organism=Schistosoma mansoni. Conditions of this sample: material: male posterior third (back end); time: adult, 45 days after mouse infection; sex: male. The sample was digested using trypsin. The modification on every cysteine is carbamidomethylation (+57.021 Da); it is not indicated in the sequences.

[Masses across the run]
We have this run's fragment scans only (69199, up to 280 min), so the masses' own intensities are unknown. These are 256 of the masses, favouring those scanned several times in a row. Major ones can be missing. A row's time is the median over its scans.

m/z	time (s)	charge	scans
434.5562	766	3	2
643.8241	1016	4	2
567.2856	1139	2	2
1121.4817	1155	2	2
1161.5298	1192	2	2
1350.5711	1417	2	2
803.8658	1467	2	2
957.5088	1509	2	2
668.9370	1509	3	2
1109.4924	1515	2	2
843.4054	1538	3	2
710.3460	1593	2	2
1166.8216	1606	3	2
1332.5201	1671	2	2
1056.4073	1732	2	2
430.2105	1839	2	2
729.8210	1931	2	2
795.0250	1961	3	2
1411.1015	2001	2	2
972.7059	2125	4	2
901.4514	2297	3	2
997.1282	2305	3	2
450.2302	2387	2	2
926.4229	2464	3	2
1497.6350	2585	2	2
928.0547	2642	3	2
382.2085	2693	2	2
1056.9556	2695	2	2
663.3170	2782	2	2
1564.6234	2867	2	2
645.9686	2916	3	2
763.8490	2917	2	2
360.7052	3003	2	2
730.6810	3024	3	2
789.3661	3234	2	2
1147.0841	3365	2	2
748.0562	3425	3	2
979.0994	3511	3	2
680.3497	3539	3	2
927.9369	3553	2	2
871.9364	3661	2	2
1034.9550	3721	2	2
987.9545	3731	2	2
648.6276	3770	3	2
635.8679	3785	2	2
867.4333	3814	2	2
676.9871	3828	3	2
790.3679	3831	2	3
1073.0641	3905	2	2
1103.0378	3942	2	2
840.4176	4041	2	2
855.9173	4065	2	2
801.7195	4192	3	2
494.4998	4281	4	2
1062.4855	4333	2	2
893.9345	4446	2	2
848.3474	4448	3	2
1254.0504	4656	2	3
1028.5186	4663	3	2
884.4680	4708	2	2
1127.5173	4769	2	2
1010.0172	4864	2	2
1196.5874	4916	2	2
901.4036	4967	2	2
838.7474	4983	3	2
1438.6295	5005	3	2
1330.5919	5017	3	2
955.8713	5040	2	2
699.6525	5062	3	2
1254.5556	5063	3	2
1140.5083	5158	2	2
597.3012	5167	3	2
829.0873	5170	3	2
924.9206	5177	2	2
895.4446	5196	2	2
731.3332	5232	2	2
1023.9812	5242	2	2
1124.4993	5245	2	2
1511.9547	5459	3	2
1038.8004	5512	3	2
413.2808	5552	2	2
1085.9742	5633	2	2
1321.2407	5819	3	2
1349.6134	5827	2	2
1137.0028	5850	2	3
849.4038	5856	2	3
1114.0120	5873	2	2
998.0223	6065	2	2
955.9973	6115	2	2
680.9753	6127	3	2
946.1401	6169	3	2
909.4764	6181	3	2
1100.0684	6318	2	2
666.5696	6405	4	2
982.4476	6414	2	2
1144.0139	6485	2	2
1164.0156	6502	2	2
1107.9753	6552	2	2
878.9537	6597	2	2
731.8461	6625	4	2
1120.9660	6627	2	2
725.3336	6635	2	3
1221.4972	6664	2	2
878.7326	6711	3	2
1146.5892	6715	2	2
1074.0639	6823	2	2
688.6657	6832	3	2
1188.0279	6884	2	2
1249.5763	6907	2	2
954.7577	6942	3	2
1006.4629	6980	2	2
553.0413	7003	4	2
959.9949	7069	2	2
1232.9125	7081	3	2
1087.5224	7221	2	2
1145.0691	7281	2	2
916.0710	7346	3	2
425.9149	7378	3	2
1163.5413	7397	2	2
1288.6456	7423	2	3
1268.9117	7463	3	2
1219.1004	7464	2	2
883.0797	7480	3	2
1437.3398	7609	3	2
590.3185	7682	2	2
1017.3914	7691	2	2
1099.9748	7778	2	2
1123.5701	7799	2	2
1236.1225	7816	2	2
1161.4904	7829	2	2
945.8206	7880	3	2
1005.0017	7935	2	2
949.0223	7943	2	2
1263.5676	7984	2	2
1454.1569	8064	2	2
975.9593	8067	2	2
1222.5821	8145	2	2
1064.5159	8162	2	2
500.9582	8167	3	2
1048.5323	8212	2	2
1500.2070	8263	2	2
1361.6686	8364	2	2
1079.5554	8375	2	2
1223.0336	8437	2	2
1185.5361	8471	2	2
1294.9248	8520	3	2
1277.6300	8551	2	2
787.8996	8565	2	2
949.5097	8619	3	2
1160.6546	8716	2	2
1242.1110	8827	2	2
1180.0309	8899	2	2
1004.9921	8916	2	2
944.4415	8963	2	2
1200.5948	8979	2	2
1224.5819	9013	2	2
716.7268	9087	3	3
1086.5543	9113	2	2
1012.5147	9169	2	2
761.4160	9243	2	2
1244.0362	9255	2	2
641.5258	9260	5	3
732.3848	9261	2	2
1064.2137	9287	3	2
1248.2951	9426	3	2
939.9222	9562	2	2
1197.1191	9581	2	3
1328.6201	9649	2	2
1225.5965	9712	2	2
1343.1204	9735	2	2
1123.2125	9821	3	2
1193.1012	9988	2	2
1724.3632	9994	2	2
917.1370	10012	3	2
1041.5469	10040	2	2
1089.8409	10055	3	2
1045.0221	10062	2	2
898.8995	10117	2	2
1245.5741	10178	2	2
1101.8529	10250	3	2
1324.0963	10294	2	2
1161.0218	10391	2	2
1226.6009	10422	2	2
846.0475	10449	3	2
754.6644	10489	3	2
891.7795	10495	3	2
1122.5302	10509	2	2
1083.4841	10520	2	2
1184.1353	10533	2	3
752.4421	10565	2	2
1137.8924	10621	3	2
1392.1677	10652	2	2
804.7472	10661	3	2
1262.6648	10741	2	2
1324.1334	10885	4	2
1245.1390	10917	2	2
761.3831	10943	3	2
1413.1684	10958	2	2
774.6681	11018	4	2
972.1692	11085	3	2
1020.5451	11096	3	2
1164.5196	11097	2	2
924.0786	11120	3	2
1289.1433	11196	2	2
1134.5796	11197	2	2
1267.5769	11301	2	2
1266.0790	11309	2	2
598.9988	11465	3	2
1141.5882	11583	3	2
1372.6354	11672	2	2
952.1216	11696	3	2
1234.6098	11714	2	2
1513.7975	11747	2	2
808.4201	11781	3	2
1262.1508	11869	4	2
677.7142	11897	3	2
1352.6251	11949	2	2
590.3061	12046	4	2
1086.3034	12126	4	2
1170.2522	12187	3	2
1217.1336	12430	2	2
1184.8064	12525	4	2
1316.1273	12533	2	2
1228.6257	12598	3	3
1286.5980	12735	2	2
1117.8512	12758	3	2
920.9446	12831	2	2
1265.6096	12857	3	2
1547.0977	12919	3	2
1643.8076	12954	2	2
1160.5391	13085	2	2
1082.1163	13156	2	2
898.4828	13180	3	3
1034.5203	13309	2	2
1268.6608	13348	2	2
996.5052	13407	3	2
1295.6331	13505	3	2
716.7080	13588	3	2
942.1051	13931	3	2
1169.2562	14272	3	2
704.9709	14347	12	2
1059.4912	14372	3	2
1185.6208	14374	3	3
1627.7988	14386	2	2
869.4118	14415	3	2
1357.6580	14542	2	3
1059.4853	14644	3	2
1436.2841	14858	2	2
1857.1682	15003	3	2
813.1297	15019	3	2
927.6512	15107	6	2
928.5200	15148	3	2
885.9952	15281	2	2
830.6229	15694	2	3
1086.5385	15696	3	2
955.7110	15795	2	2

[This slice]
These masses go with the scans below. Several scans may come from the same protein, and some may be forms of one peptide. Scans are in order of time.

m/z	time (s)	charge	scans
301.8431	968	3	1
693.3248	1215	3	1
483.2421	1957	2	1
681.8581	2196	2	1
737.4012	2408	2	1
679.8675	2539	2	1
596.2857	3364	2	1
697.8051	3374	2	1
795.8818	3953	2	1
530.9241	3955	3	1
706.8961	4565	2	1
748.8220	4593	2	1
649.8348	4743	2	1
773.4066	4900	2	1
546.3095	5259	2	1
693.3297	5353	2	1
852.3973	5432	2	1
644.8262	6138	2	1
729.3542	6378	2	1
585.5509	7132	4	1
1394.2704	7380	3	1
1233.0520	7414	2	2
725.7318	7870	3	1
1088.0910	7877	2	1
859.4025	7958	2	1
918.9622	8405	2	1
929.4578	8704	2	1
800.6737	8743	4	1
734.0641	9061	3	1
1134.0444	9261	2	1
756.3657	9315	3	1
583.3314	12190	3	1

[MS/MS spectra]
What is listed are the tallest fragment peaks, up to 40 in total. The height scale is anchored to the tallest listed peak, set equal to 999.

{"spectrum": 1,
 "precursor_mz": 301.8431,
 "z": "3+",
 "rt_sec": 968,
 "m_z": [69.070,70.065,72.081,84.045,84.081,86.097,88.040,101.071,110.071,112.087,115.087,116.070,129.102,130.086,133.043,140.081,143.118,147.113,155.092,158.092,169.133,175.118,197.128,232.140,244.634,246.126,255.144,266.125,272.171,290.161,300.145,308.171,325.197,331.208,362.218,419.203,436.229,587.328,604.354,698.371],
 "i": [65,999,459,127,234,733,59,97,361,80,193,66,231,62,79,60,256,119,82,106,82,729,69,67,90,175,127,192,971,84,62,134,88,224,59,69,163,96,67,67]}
Match: GIHQPVPR, almost certain, 99%
Protein: Proteasome subunit alpha type-3 (G4VHX9)
Assignments:
- 70.07: immonium P
- 72.08: immonium V
- 84.05: immonium Q-NH3
- 86.10: immonium L/I
- 101.07: immonium Q
- 110.07: immonium H
- 112.09: immonium R-NH3
- 143.12: a2+
- 158.09: y1-NH3+
- 169.13: int(PV-CO)
- 175.12: y1+
- 197.13: int(PV)
- 255.14: y2-NH3+
- 266.13: int(HQ)
- 272.17: y2+
- 290.16: b3-H2O+
- 308.17: b3+
- 419.20: b4-NH3+
- 436.23: b4+

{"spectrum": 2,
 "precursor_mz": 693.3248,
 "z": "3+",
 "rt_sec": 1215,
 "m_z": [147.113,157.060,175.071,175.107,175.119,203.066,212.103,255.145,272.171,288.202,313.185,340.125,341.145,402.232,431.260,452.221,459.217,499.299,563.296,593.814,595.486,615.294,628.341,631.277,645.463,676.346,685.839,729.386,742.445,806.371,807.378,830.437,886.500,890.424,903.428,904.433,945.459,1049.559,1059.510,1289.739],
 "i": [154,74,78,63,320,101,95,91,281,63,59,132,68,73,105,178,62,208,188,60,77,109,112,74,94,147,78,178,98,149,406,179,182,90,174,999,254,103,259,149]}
Match: SDSKDETQKNDTTENIPR, almost certain, 99%
Protein: SBF2 domain-containing protein (A0A3Q0KMZ7)
Assignments:
- 175.07: a2+
- 175.12: y1+
- 203.07: b2+
- 255.15: y2-NH3+
- 272.17: y2+
- 459.22: int(KNDT)
- 499.30: y4+
- 628.34: y5+
- 729.39: y6+
- 830.44: y7+
- 945.46: y8+
- 1059.51: y9+

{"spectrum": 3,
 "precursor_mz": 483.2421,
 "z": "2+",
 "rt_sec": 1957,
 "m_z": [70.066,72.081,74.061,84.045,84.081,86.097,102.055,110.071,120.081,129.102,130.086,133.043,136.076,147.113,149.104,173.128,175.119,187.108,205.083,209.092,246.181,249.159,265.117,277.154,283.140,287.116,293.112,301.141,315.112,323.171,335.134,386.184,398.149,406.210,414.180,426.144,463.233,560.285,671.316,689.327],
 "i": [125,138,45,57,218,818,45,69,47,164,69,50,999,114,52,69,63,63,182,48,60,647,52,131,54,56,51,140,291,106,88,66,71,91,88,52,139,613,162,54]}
Match: LYEPGCVK, almost certain, 99%
Protein: Proteasome subunit alpha type-3 (G4VHX9)
Assignments:
- 70.07: immonium P
- 72.08: immonium V
- 84.05: immonium E-H2O
- 84.08: immonium K-NH3
- 86.10: immonium L/I
- 102.06: immonium E
- 129.10: y1-H2O+
- 130.09: y1-NH3+
- 133.04: immonium C(cam)
- 136.08: immonium Y
- 147.11: y1+
- 246.18: y2+
- 249.16: a2+
- 265.12: int(YE-CO)
- 277.15: b2+
- 293.11: int(YE)
- 315.11: int(PGC)
- 406.21: y3+
- 414.18: int(PGCV)
- 463.23: y4+
- 560.29: y5+
- 671.32: y6-H2O+
- 689.33: y6+

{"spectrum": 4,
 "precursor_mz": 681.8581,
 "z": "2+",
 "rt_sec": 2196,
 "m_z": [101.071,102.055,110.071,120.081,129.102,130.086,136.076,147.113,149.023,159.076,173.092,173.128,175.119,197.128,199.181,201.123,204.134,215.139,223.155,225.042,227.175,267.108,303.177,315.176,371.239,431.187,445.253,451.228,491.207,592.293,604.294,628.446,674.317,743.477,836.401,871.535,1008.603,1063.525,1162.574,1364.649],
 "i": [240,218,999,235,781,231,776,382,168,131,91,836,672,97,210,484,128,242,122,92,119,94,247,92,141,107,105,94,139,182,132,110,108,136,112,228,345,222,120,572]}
Match: SIVDLDKSQTEK, highly likely, 90%
Protein: SBF2 domain-containing protein (A0A3Q0KMZ7)
Assignments:
- 101.07: immonium Q
- 102.06: immonium E
- 129.10: y1-H2O+
- 130.09: y1-NH3+
- 147.11: y1+
- 173.13: a2+
- 201.12: b2+
- 592.29: y5+
- 1063.53: y9+

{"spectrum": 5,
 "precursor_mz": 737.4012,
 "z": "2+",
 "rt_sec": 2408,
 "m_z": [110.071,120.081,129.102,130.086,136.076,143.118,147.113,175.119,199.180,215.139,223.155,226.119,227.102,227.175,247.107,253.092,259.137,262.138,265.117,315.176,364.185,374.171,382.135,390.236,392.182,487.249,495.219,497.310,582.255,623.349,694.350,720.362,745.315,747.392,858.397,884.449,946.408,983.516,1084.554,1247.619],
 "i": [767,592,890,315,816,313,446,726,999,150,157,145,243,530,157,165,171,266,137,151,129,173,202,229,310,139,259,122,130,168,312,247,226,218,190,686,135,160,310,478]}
Match: IIYTVHDEIKDK, almost certain, 99%
Protein: Proteasome subunit alpha type-3 (G4VHX9)
Assignments:
- 110.07: immonium H
- 129.10: y1-H2O+
- 130.09: y1-NH3+
- 136.08: immonium Y
- 147.11: y1+
- 199.18: a2+
- 227.18: b2+
- 247.11: int(YT-H2O)
- 253.09: int(HD)
- 262.14: y2+
- 265.12: int(YT)
- 364.19: int(YTV)
- 382.14: int(HDE)
- 390.24: b3+
- 495.22: int(HDEI)
- 747.39: y6+
- 884.45: y7+
- 983.52: y8+
- 1084.55: b9+
- 1247.62: y10+

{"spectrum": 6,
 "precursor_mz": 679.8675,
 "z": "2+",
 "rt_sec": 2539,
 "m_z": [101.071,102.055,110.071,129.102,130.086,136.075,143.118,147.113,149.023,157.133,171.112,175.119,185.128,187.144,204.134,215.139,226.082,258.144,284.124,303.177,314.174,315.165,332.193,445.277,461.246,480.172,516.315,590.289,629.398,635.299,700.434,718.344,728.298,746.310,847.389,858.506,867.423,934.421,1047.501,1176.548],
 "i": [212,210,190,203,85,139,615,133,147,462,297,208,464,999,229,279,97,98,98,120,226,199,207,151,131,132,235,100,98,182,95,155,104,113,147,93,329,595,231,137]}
Match: AVENSGTAIAIQGK, almost certain, 99%
Protein: Proteasome subunit alpha type-3 (G4VHX9)
Assignments:
- 101.07: immonium Q
- 102.06: immonium E
- 129.10: y1-H2O+
- 130.09: y1-NH3+
- 143.12: a2+
- 147.11: y1+
- 171.11: b2+
- 204.13: y2+
- 315.17: y3-NH3+
- 332.19: y3+
- 445.28: y4+
- 516.32: y5+
- 629.40: y6+
- 700.43: y7+
- 858.51: y9+
Looks chimeric with: ALEISEQESAQR [z=2] - y1+ 175.12, b2+ 185.13, y2+ 303.18, y4+ 461.25, y5+ 590.29, y6+ 718.34, y7+ 847.39, y8+ 934.42, y9+ 1047.50, y10+ 1176.55

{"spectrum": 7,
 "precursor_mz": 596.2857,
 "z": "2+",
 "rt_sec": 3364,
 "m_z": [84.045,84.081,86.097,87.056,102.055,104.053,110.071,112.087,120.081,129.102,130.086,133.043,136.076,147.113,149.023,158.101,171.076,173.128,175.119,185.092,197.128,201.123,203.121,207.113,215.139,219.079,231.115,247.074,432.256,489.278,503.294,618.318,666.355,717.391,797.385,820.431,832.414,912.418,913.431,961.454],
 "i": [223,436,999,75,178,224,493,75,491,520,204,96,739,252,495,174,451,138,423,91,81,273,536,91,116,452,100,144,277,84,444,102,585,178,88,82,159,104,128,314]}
Match: MVEDVENSIR, almost certain, 99%
Protein: F-actin-capping protein subunit beta (A0A5K4F8V1)
Assignments:
- 84.05: immonium E-H2O
- 86.10: immonium L/I
- 87.06: immonium N
- 102.06: immonium E
- 104.05: immonium M
- 112.09: immonium R-NH3
- 175.12: y1+
- 203.12: a2+
- 231.12: b2+
- 489.28: y4+
- 618.32: y5+
- 717.39: y6+
- 832.41: y7+
- 961.45: y8+

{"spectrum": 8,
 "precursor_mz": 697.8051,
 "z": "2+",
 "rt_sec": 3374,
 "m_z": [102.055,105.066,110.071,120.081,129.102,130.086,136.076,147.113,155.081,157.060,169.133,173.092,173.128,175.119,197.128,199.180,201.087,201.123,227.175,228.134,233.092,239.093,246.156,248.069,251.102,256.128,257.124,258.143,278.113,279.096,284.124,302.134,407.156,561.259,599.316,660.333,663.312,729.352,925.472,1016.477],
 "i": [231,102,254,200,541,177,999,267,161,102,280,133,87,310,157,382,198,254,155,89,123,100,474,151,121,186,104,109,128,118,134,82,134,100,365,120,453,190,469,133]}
Match: TEDCIVNCVER, about even, 60%
Protein: Mitochondrial import inner membrane translocase subunit (c11933_g1_i1, A0A146MIV7), if the peptide is right
Assignments:
- 102.06: immonium E
- 175.12: y1+

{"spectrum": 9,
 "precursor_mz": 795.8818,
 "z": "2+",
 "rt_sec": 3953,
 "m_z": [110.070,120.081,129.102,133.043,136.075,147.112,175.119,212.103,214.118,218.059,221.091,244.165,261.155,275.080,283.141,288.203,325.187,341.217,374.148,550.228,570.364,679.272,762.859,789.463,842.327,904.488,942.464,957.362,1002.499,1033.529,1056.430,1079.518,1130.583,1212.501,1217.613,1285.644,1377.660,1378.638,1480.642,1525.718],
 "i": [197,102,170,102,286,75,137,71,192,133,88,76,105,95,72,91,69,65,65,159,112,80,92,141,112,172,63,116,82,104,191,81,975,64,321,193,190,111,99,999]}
Match: VNCSPEDELFRPK, almost certain, 99%
Protein: Putative phosphoglycolate/pyridoxal phosphate phosphatase (A0A3Q0KDU9)
Assignments:
- 120.08: immonium F
- 129.10: y1-H2O+
- 133.04: immonium C(cam)
- 147.11: y1+
- 214.12: b2+
- 244.17: y2+
- 374.15: b3+
- 789.46: y6+
- 904.49: y7+
- 1033.53: y8+
- 1130.58: y9+
- 1217.61: y10+
Looks chimeric with: GCYGVVDYECEGGK [z=2] - b2+ 218.06, y3+ 261.16, y5+ 550.23, y6+ 679.27, y8+ 957.36, y9+ 1056.43

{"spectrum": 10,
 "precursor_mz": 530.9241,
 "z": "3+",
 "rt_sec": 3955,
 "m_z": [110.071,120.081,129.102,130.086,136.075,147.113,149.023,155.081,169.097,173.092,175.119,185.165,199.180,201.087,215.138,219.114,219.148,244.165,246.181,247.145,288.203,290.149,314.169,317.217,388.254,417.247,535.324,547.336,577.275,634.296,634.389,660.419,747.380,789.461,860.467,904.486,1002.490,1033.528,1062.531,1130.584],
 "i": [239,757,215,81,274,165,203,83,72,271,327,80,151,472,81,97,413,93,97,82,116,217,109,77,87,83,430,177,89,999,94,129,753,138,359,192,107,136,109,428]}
The same neutral mass as scan 9, in a different charge state and at about the same time. Shared peaks include that scan's y1+, y2+, y6+, y7+, y8+ and y9+.
Match: VNCSPEDELFRPK, almost certain, 99%
Protein: Putative phosphoglycolate/pyridoxal phosphate phosphatase (A0A3Q0KDU9)
Assignments:
- 120.08: immonium F
- 129.10: y1-H2O+
- 130.09: y1-NH3+
- 147.11: y1+
- 244.17: y2+
- 547.34: y4+
- 660.42: y5+
- 789.46: y6+
- 904.49: y7+
- 1033.53: y8+
- 1130.58: y9+
Looks chimeric with: AEIIGCLER [z=2] - y1+ 175.12, b2+ 201.09, b3+ 314.17, y3+ 417.25, y4+ 577.28, y5+ 634.30, y6+ 747.38, y7+ 860.47

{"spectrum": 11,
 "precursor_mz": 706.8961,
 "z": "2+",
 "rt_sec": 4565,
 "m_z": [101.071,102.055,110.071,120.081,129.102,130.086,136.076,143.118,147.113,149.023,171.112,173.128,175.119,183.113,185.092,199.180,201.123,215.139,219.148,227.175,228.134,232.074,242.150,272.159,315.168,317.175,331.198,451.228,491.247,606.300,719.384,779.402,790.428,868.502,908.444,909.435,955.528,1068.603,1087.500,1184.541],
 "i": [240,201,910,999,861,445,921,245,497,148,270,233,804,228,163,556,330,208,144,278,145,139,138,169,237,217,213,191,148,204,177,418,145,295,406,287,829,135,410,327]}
Match: VASSISGPQANLLR, highly likely, 90%
Protein: Putative polypyrimidine tract binding protein (G4VRP8)
Assignments:
- 101.07: immonium Q
- 143.12: a2+
- 171.11: b2+
- 175.12: y1+
- 868.50: y8+
- 955.53: y9+
- 1068.60: y10+

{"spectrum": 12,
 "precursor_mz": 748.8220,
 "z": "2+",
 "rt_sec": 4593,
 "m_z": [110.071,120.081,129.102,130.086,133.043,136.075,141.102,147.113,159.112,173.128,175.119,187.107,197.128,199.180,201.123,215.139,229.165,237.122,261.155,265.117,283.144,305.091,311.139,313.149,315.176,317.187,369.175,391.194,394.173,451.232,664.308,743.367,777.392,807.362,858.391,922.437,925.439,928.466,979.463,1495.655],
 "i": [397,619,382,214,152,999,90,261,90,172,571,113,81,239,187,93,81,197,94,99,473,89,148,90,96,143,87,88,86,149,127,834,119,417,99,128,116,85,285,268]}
Match: FYTYDPSVSM(ox)DR, highly likely, 90%
Protein: SBF2 domain-containing protein (A0A3Q0KMZ7)
Assignments:
- 120.08: immonium F
- 136.08: immonium Y
- 175.12: y1+
- 283.14: a2+
- 311.14: b2+
- 394.17: b3-H2O+
- 743.37: y7-CH4SO+
- 807.36: y7+
- 858.39: y8-CH4SO+

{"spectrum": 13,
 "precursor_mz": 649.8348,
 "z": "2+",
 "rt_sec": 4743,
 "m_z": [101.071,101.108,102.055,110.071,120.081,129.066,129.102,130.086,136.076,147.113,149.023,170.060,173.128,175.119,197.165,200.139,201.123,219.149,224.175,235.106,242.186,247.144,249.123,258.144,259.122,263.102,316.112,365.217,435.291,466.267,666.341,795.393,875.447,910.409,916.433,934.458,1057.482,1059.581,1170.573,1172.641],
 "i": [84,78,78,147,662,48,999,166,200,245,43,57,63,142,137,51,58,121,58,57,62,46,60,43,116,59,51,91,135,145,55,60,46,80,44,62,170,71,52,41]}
Match: KLFDEAETFAK, almost certain, 99%
Protein: Proteasome subunit alpha type-3 (G4VHX9)
Assignments:
- 101.11: a1+
- 102.06: immonium E
- 120.08: immonium F
- 129.10: y1-H2O+
- 130.09: y1-NH3+
- 147.11: y1+
- 200.14: y2-H2O+
- 201.12: y2-NH3+
- 224.18: b2-H2O+
- 235.11: int(FD-CO)
- 242.19: b2+
- 249.12: int(TF)
- 263.10: int(FD)
- 316.11: int(DEA)
- 365.22: y3+
- 466.27: y4+
- 666.34: y6+
- 795.39: y7+
- 910.41: y8+
- 916.43: b8-H2O+
- 934.46: b8+
- 1057.48: y9+
- 1170.57: y10+

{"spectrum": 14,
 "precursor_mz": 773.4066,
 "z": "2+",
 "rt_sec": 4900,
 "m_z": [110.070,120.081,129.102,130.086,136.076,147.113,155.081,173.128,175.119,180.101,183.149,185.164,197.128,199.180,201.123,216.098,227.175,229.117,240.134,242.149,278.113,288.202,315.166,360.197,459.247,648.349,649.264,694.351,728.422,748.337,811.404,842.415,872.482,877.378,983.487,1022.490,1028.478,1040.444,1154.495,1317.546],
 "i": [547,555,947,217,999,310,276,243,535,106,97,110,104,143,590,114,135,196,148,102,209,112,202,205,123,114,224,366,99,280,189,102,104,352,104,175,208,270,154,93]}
Match: LKM(ox)NDLSPEELIK, about even, 60%
Protein: Proteasome subunit alpha type-3 (G4VHX9), if the peptide is right
Assignments:
- 129.10: y1-H2O+
- 130.09: y1-NH3+
- 147.11: y1+
- 728.42: y6+
Looks chimeric with: DLYNYEVCEGQR [z=2] - y1+ 175.12, b2+ 229.12, y3+ 360.20, y6+ 748.34, y7+ 877.38, y8+ 1040.44, y9+ 1154.50, y10+ 1317.55

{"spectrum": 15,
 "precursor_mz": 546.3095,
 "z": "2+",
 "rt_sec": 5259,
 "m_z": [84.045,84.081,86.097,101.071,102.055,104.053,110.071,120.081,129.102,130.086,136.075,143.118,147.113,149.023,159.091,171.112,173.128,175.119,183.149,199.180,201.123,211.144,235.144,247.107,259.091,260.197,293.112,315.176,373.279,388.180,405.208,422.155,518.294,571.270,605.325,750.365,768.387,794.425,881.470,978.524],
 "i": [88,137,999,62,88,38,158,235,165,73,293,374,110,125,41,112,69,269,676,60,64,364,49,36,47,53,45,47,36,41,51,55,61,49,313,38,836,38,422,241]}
Match: IPLYSLTER, almost certain, 99%
Protein: Proteasome subunit alpha type-3 (G4VHX9)
Assignments:
- 84.05: immonium E-H2O
- 86.10: immonium L/I
- 102.06: immonium E
- 136.08: immonium Y
- 173.13: int(SL-CO)
- 175.12: y1+
- 183.15: a2+
- 201.12: int(SL)
- 211.14: b2+
- 388.18: y3-NH3+
- 405.21: y3+
- 518.29: y4+
- 605.33: y5+
- 768.39: y6+
- 881.47: y7+
- 978.52: y8+

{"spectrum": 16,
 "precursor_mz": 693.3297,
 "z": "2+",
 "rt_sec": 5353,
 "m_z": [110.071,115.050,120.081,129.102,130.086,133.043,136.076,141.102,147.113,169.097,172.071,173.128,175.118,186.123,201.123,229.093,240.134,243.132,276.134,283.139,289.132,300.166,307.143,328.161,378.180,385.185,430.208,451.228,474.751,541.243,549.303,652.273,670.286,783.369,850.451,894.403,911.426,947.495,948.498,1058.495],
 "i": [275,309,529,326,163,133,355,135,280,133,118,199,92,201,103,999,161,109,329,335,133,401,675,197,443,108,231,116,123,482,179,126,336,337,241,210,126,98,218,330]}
Match: GGNVFQIEYACK, almost certain, 99%
Protein: Proteasome subunit alpha type-3 (G4VHX9)
Assignments:
- 115.05: b2+
- 120.08: immonium F
- 129.10: y1-H2O+
- 130.09: y1-NH3+
- 133.04: immonium C(cam)
- 136.08: immonium Y
- 147.11: y1+
- 172.07: int(GN)
- 229.09: b3+
- 243.13: int(IE)
- 276.13: int(FQ)
- 289.13: y2-H2O+
- 300.17: a4+
- 307.14: y2+
- 328.16: b4+
- 378.18: y3+
- 541.24: y4+
- 652.27: y5-H2O+
- 670.29: y5+
- 783.37: y6+
- 894.40: y7-NH3+
- 911.43: y7+
- 1058.50: y8+

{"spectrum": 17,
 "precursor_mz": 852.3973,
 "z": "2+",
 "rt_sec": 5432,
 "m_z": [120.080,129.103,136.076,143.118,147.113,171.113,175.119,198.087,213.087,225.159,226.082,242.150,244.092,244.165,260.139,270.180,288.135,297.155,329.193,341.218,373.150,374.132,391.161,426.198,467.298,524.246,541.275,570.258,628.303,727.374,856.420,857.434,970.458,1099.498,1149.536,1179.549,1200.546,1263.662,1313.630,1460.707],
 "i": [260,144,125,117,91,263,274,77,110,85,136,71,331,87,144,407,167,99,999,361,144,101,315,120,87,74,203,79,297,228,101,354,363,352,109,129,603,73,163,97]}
Match: QDFLTENEVSPDGPR, almost certain, 99%
Protein: MARVEL domain-containing protein (c5980_g1_i1, A0A146MJ29)
Assignments:
- 120.08: immonium F
- 175.12: y1+
- 213.09: int(PD)
- 226.08: b2-H2O+
- 244.09: b2+
- 329.19: y3+
- 373.15: b3-H2O+
- 374.13: b3-NH3+
- 391.16: b3+
- 524.25: y5-NH3+
- 541.28: y5+
- 628.30: y6+
- 727.37: y7+
- 856.42: y8+
- 970.46: y9+
- 1099.50: y10+
- 1200.55: y11+
- 1313.63: y12+
- 1460.71: y13+
Looks chimeric with: AVVAVIYEPAQESTPK [z=2] - y1+ 147.11, b2+ 171.11, y2+ 244.17, b3+ 270.18, b4+ 341.22, y8+ 857.43, y10+ 1149.54

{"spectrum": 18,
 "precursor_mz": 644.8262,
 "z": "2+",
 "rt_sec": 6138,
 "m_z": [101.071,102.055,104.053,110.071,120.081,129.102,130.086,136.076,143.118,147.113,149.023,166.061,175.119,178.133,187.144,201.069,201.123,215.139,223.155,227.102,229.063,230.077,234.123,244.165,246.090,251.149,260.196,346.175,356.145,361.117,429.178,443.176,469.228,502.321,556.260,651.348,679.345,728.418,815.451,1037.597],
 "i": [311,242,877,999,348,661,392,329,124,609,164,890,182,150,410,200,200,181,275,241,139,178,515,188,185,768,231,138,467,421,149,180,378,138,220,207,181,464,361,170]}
Match: MNDLSPEELIK, almost certain, 99%
Protein: Proteasome subunit alpha type-3 (G4VHX9)
Assignments:
- 102.06: immonium E
- 104.05: immonium M
- 129.10: y1-H2O+
- 130.09: y1-NH3+
- 147.11: y1+
- 229.06: b2-NH3+
- 246.09: b2+
- 260.20: y2+
- 356.15: int(PEE)
- 361.12: b3+
- 443.18: int(SPEE)
- 469.23: int(PEEL)
- 502.32: y4+
- 728.42: y6+
- 815.45: y7+

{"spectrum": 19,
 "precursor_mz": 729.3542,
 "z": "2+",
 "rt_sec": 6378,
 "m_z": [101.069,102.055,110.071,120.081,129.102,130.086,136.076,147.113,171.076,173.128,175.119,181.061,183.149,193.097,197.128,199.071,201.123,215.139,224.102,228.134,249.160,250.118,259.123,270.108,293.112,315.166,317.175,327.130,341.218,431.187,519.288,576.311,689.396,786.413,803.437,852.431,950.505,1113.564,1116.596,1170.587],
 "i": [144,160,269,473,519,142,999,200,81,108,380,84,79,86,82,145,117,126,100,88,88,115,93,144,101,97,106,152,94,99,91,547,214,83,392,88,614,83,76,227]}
Match: ESAGYFNLGGSLSR, almost certain, 99%
Protein: F-actin-capping protein subunit beta (A0A5K4F8V1)
Assignments:
- 102.06: a1+
- 120.08: immonium F
- 136.08: immonium Y
- 173.13: int(SL-CO)
- 175.12: y1+
- 199.07: b2-H2O+
- 201.12: int(SL)
- 228.13: int(NL)
- 270.11: b3-H2O+
- 315.17: int(LGGS)
- 327.13: b4-H2O+
- 519.29: y5+
- 576.31: y6+
- 689.40: y7+
- 786.41: y8-NH3+
- 803.44: y8+
- 950.51: y9+
- 1113.56: y10+
- 1170.59: y11+

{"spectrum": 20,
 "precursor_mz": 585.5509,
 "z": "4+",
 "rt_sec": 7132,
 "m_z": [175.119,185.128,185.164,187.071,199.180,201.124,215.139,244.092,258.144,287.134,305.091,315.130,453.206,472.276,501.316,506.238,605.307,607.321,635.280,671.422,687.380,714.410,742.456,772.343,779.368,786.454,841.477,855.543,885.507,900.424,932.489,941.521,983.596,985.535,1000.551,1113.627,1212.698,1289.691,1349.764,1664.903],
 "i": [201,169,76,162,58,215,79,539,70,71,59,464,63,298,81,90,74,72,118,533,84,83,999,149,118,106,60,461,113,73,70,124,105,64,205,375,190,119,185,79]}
Match: LASGCWDSIHVIDVVERPSAK, highly likely, 90%
Protein: F-actin-capping protein subunit beta (A0A5K4F8V1)
Assignments:
- 185.13: b2+
- 201.12: y2-NH3+
- 305.09: int(SGC)
- 687.38: y6+
- 786.45: y7+
- 885.51: y8+
- 1000.55: y9+
- 1113.63: y10+
- 1212.70: y11+
- 1349.76: y12+
- 1664.90: y15+

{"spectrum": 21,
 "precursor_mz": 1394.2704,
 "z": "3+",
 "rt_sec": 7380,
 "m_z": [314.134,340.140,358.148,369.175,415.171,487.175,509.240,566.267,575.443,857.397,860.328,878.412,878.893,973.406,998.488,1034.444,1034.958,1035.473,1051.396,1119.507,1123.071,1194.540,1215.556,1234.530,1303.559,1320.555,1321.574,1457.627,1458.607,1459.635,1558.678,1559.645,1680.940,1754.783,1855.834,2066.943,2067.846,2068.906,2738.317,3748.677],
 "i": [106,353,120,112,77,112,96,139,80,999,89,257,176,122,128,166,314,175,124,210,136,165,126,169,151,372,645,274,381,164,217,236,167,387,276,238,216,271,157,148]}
Match: GYHGFTSDADM(ox)LDASGTGPVDPDTPVTHSNFDYQGGNYR via the M+3 peak, more likely than not, 75%; else GYHGFTSDADMLDASGTGP(ox)VDPDTPVTHSNFDYQGGNYR via the M+3 peak, less likely, 15%
Same sequence; the site is what is uncertain.
Protein: MARVEL domain-containing protein (c5980_g1_i1, A0A146MJ29)
Assignments (first sequence):
- 314.13: int(PDT)
- 340.14: b3-H2O+
- 358.15: b3+
- 369.18: int(GPVD)
- 415.17: b4+
- 509.24: y4+
- 566.27: y5+
- 857.40: y7+
- 1034.44: y18++
- 1051.40: b10+
- 1119.51: y9+
- 1303.56: y11-NH3+
- 1320.56: y11+
- 1457.63: y12+
- 1558.68: y13+
- 1754.78: y15+
- 1855.83: y16+

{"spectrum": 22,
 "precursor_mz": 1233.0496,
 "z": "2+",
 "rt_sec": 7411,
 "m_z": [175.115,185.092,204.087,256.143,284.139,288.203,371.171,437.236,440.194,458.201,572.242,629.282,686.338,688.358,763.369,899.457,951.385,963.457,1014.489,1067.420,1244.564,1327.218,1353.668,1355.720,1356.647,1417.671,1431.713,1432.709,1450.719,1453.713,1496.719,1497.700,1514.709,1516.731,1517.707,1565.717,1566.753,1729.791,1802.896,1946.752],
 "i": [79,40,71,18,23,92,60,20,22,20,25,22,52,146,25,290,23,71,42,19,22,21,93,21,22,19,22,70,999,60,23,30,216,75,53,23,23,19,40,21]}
Match: SPWSNTYDPPLEDGAM(ox)PSESLR, highly likely, 90%
Protein: F-actin-capping protein subunit beta (A0A5K4F8V1)
Assignments:
- 185.09: b2+
- 288.20: y2+
- 371.17: b3+
- 437.24: int(PPLE)
- 440.19: b4-H2O+
- 458.20: b4+
- 572.24: b5+
- 688.36: y6+
- 899.46: y9-CH4SO+
- 951.39: b8+
- 963.46: y9+
- 1014.49: y10-CH4SO+
- 1353.67: y13-CH4SO+
- 1417.67: y13+
- 1450.72: y14-CH4SO+
- 1496.72: y14-H2O+
- 1497.70: y14-NH3+
- 1514.71: y14+

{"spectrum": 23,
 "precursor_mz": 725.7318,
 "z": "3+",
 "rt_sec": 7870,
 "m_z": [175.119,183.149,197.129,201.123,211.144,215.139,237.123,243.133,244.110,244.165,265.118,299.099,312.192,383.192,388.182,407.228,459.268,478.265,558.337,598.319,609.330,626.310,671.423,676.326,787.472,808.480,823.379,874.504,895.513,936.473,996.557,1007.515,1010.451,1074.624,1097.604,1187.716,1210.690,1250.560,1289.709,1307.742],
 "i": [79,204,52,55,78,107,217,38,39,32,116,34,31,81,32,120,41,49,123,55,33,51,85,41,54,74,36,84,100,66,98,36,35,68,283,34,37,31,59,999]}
Match: ELPLGDSGVPITTSHIVNIGR, almost certain, 99%
Protein: F-actin-capping protein subunit beta (A0A5K4F8V1)
Assignments:
- 175.12: y1+
- 183.15: int(LP-CO)
- 197.13: int(VP)
- 211.14: int(LP)
- 215.14: a2+
- 243.13: b2+
- 312.19: a3+
- 383.19: int(PLGD)
- 459.27: y4+
- 558.34: y5+
- 671.42: y6+
- 808.48: y7+
- 895.51: y8+
- 996.56: y9+
- 1097.60: y10+
- 1210.69: y11+
- 1307.74: y12+
Looks chimeric with: TYLSISPVLAPYK [z=2] - b2+ 265.12, y3+ 407.23, y4+ 478.27, y7+ 787.47, y8+ 874.50, y10+ 1074.62

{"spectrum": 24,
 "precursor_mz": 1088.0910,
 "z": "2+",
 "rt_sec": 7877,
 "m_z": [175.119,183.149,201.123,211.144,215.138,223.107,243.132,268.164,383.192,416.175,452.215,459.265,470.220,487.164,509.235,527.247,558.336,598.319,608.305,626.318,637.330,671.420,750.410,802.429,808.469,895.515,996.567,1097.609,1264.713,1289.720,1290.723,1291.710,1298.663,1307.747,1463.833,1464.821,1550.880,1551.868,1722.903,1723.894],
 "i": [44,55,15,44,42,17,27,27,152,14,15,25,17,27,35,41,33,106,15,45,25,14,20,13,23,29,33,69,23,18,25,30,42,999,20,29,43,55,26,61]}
Same neutral mass as scan 23, in a different charge state and at about the same time. Recurring here: scan 23's y4+, y5+, y6+, y7+, y8+, y9+, y10+ and y12+.
Match: ELPLGDSGVPITTSHIVNIGR, almost certain, 99%
Protein: F-actin-capping protein subunit beta (A0A5K4F8V1)
Assignments:
- 175.12: y1+
- 183.15: int(LP-CO)
- 211.14: int(LP)
- 215.14: a2+
- 243.13: b2+
- 268.16: int(PLG)
- 383.19: int(PLGD)
- 459.27: y4+
- 527.25: int(PLGDSG)
- 558.34: y5+
- 637.33: int(PITTSH)
- 671.42: y6+
- 808.47: y7+
- 895.52: y8+
- 996.57: y9+
- 1097.61: y10+
- 1289.72: y12-H2O+
- 1290.72: y12-NH3+
- 1307.75: y12+
- 1463.83: y14+
- 1550.88: y15+
- 1722.90: y17+

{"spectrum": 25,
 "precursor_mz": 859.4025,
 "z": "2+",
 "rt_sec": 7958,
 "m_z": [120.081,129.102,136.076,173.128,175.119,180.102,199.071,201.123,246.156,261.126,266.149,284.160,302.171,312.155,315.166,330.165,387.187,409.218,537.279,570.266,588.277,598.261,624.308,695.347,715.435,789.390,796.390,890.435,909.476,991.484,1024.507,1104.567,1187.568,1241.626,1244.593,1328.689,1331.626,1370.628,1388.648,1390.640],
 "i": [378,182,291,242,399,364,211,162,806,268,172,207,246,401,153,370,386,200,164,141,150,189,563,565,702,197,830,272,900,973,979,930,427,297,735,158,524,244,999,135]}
Match: (ac)-SSIGSGYDLTASQFSR, almost certain, 99%
Protein: Proteasome subunit alpha type-3 (G4VHX9)
Assignments:
- 120.08: immonium F
- 136.08: immonium Y
- 173.13: int(SI-CO)
- 175.12: y1+
- 199.07: b2-H2O+
- 201.12: int(SI)
- 302.17: a3+
- 312.16: b3-H2O+
- 315.17: int(IGSG)
- 330.17: b3+
- 387.19: b4+
- 409.22: y3+
- 537.28: y4+
- 624.31: y5+
- 695.35: y6+
- 796.39: y7+
- 909.48: y8+
- 1024.51: y9+
- 1187.57: y10+
- 1244.59: y11+
- 1331.63: y12+
- 1370.63: y13-H2O+
- 1388.65: y13+

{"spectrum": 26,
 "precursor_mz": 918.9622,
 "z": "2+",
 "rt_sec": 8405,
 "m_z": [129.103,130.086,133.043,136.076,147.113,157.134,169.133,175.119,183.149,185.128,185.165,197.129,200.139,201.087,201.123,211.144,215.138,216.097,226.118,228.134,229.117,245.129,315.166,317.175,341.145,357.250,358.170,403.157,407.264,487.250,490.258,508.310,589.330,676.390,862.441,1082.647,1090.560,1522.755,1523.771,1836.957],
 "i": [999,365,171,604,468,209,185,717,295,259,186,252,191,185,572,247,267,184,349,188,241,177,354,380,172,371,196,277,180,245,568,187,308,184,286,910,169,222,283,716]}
Match: DKNFELDLSWVGANTK, highly likely, 90%
Protein: Proteasome subunit alpha type-3 (G4VHX9)
Assignments:
- 129.10: y1-H2O+
- 130.09: y1-NH3+
- 147.11: y1+
- 226.12: b2-H2O+
- 228.13: int(VGA)
- 341.15: b3-NH3+
- 358.17: b3+
- 490.26: y5+
- 589.33: y6+
- 862.44: y8+
- 1090.56: y10+

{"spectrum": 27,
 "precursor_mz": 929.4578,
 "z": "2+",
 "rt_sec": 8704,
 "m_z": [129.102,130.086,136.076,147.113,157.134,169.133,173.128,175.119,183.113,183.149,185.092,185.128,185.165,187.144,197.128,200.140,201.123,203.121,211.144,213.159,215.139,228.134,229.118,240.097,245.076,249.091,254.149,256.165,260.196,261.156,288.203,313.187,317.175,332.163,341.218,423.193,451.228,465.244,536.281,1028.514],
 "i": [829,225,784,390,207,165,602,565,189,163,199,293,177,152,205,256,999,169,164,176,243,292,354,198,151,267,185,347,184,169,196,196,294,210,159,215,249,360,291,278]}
Match: TVMVGDNLYTDIAFGNK, highly likely, 90%
Protein: Putative phosphoglycolate/pyridoxal phosphate phosphatase (A0A3Q0KDU9)
Assignments:
- 129.10: y1-H2O+
- 130.09: y1-NH3+
- 136.08: immonium Y
- 147.11: y1+
- 173.13: a2+
- 183.11: b2-H2O+
- 201.12: b2+
- 261.16: y2+
- 332.16: b3+
- 465.24: y4+
- 536.28: y5+
- 1028.51: y9+

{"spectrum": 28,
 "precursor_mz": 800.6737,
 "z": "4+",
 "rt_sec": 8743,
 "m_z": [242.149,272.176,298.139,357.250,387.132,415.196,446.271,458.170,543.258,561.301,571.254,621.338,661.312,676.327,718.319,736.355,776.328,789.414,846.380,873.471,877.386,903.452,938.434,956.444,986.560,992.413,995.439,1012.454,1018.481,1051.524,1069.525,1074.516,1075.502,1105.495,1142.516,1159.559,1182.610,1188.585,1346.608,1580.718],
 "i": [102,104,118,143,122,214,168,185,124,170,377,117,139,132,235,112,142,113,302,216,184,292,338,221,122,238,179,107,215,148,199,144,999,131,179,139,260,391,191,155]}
Match: INHTLVDVISLKPEHCEDILSSVDQPLK, about even, 60%
Protein: F-actin-capping protein subunit beta (A0A5K4F8V1), if the peptide is right
Assignments:
- 357.25: y3+
- 873.47: y8+
- 986.56: y9+

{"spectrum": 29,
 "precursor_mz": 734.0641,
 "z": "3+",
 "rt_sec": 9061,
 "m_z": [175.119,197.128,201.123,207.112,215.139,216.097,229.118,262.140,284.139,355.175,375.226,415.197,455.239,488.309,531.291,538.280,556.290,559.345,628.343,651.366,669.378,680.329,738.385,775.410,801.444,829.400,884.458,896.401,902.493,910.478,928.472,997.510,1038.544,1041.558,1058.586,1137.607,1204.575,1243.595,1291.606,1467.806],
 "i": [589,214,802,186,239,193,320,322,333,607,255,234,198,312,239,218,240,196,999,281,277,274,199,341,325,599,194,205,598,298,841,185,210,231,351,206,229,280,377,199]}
Match: FGLHTICVLTGVTNQALIDK, almost certain, 99%
Protein: Putative phosphoglycolate/pyridoxal phosphate phosphatase (A0A3Q0KDU9)
Assignments:
- 197.13: int(TI-H2O)
- 201.12: int(VT)
- 215.14: int(TI)
- 216.10: int(TN)
- 229.12: int(ID)
- 262.14: y2+
- 375.23: y3+
- 415.20: int(TNQA)
- 455.24: b4+
- 488.31: y4+
- 538.28: b5-H2O+
- 556.29: b5+
- 559.35: y5+
- 628.34: y12-NH3++
- 651.37: b6-H2O+
- 669.38: b6+
- 801.44: y7+
- 829.40: b7+
- 902.49: y8+
- 928.47: b8+
- 1041.56: b9+
- 1058.59: y10+

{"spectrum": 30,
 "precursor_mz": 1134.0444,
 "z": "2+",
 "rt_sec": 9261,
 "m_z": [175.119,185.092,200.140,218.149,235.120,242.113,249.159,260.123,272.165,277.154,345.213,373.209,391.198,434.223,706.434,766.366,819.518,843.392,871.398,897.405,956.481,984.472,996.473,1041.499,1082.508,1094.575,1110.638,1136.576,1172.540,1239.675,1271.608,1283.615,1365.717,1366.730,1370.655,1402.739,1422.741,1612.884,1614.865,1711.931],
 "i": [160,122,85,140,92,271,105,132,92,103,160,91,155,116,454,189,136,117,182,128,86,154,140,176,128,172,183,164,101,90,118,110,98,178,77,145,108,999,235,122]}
Match: IYNIDDHIGMVVMGFQTDAK, almost certain, 99%
Protein: Proteasome subunit alpha type-3 (G4VHX9)
Assignments:
- 200.14: y2-H2O+
- 218.15: y2+
- 249.16: a2+
- 277.15: b2+
- 391.20: b3+
- 434.22: y4+
- 766.37: y7+
- 843.39: a7+
- 871.40: b7+
- 897.41: y8+
- 956.48: a8+
- 984.47: b8+
- 996.47: y9+
- 1041.50: b9+
- 1172.54: b10+
- 1271.61: b11+
- 1283.62: y12+
- 1370.66: b12+

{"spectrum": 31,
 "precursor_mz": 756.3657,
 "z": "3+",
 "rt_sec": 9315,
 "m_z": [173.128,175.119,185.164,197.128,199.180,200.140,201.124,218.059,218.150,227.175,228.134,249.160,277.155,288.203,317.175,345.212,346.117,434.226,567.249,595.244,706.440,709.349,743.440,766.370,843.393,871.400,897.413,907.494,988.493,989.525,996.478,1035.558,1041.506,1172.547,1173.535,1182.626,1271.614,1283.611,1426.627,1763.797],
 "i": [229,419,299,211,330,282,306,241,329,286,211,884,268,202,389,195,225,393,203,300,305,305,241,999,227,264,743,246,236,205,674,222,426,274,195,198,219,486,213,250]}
The same neutral mass as scan 30, at another charge. Shared peaks include that scan's b10+, b11+, y2+, y4+, y7+, y8+, y9+ and y12+.
Match: IYNIDDHIGMVVMGFQTDAK, almost certain, 99%
Protein: Proteasome subunit alpha type-3 (G4VHX9)
Assignments:
- 200.14: y2-H2O+
- 201.12: y2-NH3+
- 218.15: y2+
- 228.13: int(NI)
- 249.16: a2+
- 277.16: b2+
- 434.23: y4+
- 709.35: y6+
- 766.37: y7+
- 871.40: b7+
- 897.41: y8+
- 996.48: y9+
- 1041.51: b9+
- 1172.55: b10+
- 1271.61: b11+
- 1283.61: y12+
- 1763.80: y16+

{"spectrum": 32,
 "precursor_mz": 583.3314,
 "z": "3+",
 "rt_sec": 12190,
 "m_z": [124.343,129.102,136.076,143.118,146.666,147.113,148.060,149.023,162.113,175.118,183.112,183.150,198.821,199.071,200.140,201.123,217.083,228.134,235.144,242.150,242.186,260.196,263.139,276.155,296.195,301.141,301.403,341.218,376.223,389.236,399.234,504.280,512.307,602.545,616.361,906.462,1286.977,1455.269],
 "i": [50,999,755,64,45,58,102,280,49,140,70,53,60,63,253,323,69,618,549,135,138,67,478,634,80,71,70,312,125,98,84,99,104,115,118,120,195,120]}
Match: YVLQSVTDILNILKE, almost certain, 99%
Protein: Putative phosphoglycolate/pyridoxal phosphate phosphatase (A0A3Q0KDU9)
Assignments:
- 136.08: immonium Y
- 148.06: y1+
- 235.14: a2+
- 263.14: b2+
- 276.16: y2+
- 341.22: int(VLQ)
- 376.22: b3+
- 389.24: y3+
- 504.28: b4+
- 616.36: y5+
- 906.46: b8+

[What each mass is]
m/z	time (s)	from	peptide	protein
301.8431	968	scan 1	GIHQPVPR	Proteasome subunit alpha type-3 (G4VHX9)
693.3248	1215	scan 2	SDSKDETQKNDTTENIPR	SBF2 domain-containing protein (A0A3Q0KMZ7)
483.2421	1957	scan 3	LYEPGCVK	Proteasome subunit alpha type-3 (G4VHX9)
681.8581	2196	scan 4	SIVDLDKSQTEK	SBF2 domain-containing protein (A0A3Q0KMZ7)
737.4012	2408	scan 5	IIYTVHDEIKDK	Proteasome subunit alpha type-3 (G4VHX9)
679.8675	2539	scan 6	AVENSGTAIAIQGK	Proteasome subunit alpha type-3 (G4VHX9)
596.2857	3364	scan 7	MVEDVENSIR	F-actin-capping protein subunit beta (A0A5K4F8V1)
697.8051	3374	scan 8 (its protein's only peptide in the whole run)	TEDCIVNCVER (uncertain)	Mitochondrial import inner membrane translocase subunit (A0A146MIV7), if the peptide is right (rests on one peptide)
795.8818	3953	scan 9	VNCSPEDELFRPK	Putative phosphoglycolate/pyridoxal phosphate phosphatase (A0A3Q0KDU9)
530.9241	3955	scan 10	VNCSPEDELFRPK	Putative phosphoglycolate/pyridoxal phosphate phosphatase (A0A3Q0KDU9)
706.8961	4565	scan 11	VASSISGPQANLLR	Putative polypyrimidine tract binding protein (G4VRP8)
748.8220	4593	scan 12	FYTYDPSVSM(ox)DR	SBF2 domain-containing protein (A0A3Q0KMZ7)
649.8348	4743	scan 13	KLFDEAETFAK	Proteasome subunit alpha type-3 (G4VHX9)
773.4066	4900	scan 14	LKM(ox)NDLSPEELIK (uncertain)	Proteasome subunit alpha type-3 (G4VHX9), if the peptide is right
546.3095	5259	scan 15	IPLYSLTER	Proteasome subunit alpha type-3 (G4VHX9)
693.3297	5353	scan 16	GGNVFQIEYACK	Proteasome subunit alpha type-3 (G4VHX9)
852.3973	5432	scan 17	QDFLTENEVSPDGPR	MARVEL domain-containing protein (A0A146MJ29)
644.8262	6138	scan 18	MNDLSPEELIK	Proteasome subunit alpha type-3 (G4VHX9)
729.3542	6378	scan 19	ESAGYFNLGGSLSR	F-actin-capping protein subunit beta (A0A5K4F8V1)
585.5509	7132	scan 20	LASGCWDSIHVIDVVERPSAK	F-actin-capping protein subunit beta (A0A5K4F8V1)
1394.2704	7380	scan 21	GYHGFTSDADM(ox)LDASGTGPVDPDTPVTHSNFDYQGGNYR via the M+3 peak (site uncertain)	MARVEL domain-containing protein (A0A146MJ29)
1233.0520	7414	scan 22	SPWSNTYDPPLEDGAM(ox)PSESLR	F-actin-capping protein subunit beta (A0A5K4F8V1)
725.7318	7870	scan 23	ELPLGDSGVPITTSHIVNIGR	F-actin-capping protein subunit beta (A0A5K4F8V1)
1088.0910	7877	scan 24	ELPLGDSGVPITTSHIVNIGR	F-actin-capping protein subunit beta (A0A5K4F8V1)
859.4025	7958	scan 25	(ac)-SSIGSGYDLTASQFSR	Proteasome subunit alpha type-3 (G4VHX9)
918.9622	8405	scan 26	DKNFELDLSWVGANTK	Proteasome subunit alpha type-3 (G4VHX9)
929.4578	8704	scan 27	TVMVGDNLYTDIAFGNK	Putative phosphoglycolate/pyridoxal phosphate phosphatase (A0A3Q0KDU9)
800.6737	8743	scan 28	INHTLVDVISLKPEHCEDILSSVDQPLK (uncertain)	F-actin-capping protein subunit beta (A0A5K4F8V1), if the peptide is right
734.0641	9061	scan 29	FGLHTICVLTGVTNQALIDK	Putative phosphoglycolate/pyridoxal phosphate phosphatase (A0A3Q0KDU9)
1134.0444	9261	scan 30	IYNIDDHIGMVVMGFQTDAK	Proteasome subunit alpha type-3 (G4VHX9)
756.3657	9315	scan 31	IYNIDDHIGMVVMGFQTDAK	Proteasome subunit alpha type-3 (G4VHX9)
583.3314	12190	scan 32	YVLQSVTDILNILKE	Putative phosphoglycolate/pyridoxal phosphate phosphatase (A0A3Q0KDU9)

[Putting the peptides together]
- Scans 1, 3, 5, 6, 13, 15, 16, 18, 25, 26, 30 and 31: 11 peptides of Proteasome subunit alpha type-3 (G4VHX9). These scans cover residues 2-43, 58-65, 67-86, 107-115, 181-191 and 196-240 of its 254 residues. Scan 14 may belong here too.
- Scans 2, 4 and 12: 3 peptides of SBF2 domain-containing protein (A0A3Q0KMZ7). These scans cover residues 90-107, 132-143 and 413-424 of its 523 residues.
- Scans 7, 19, 20, 22, 23 and 24: 5 peptides of F-actin-capping protein subunit beta (A0A5K4F8V1). These scans cover residues 107-128, 176-196, 215-228 and 233-263 of its 310 residues. Scan 28 may belong here too.
- Scans 9, 10, 27, 29 and 32: 4 peptides of Putative phosphoglycolate/pyridoxal phosphate phosphatase (A0A3Q0KDU9). These scans cover residues 228-292 of its 292 residues.
- Scans 17 and 21: 2 peptides of MARVEL domain-containing protein (c5980_g1_i1, A0A146MJ29). These scans cover residues 127-141 and 185-223 of its 240 residues.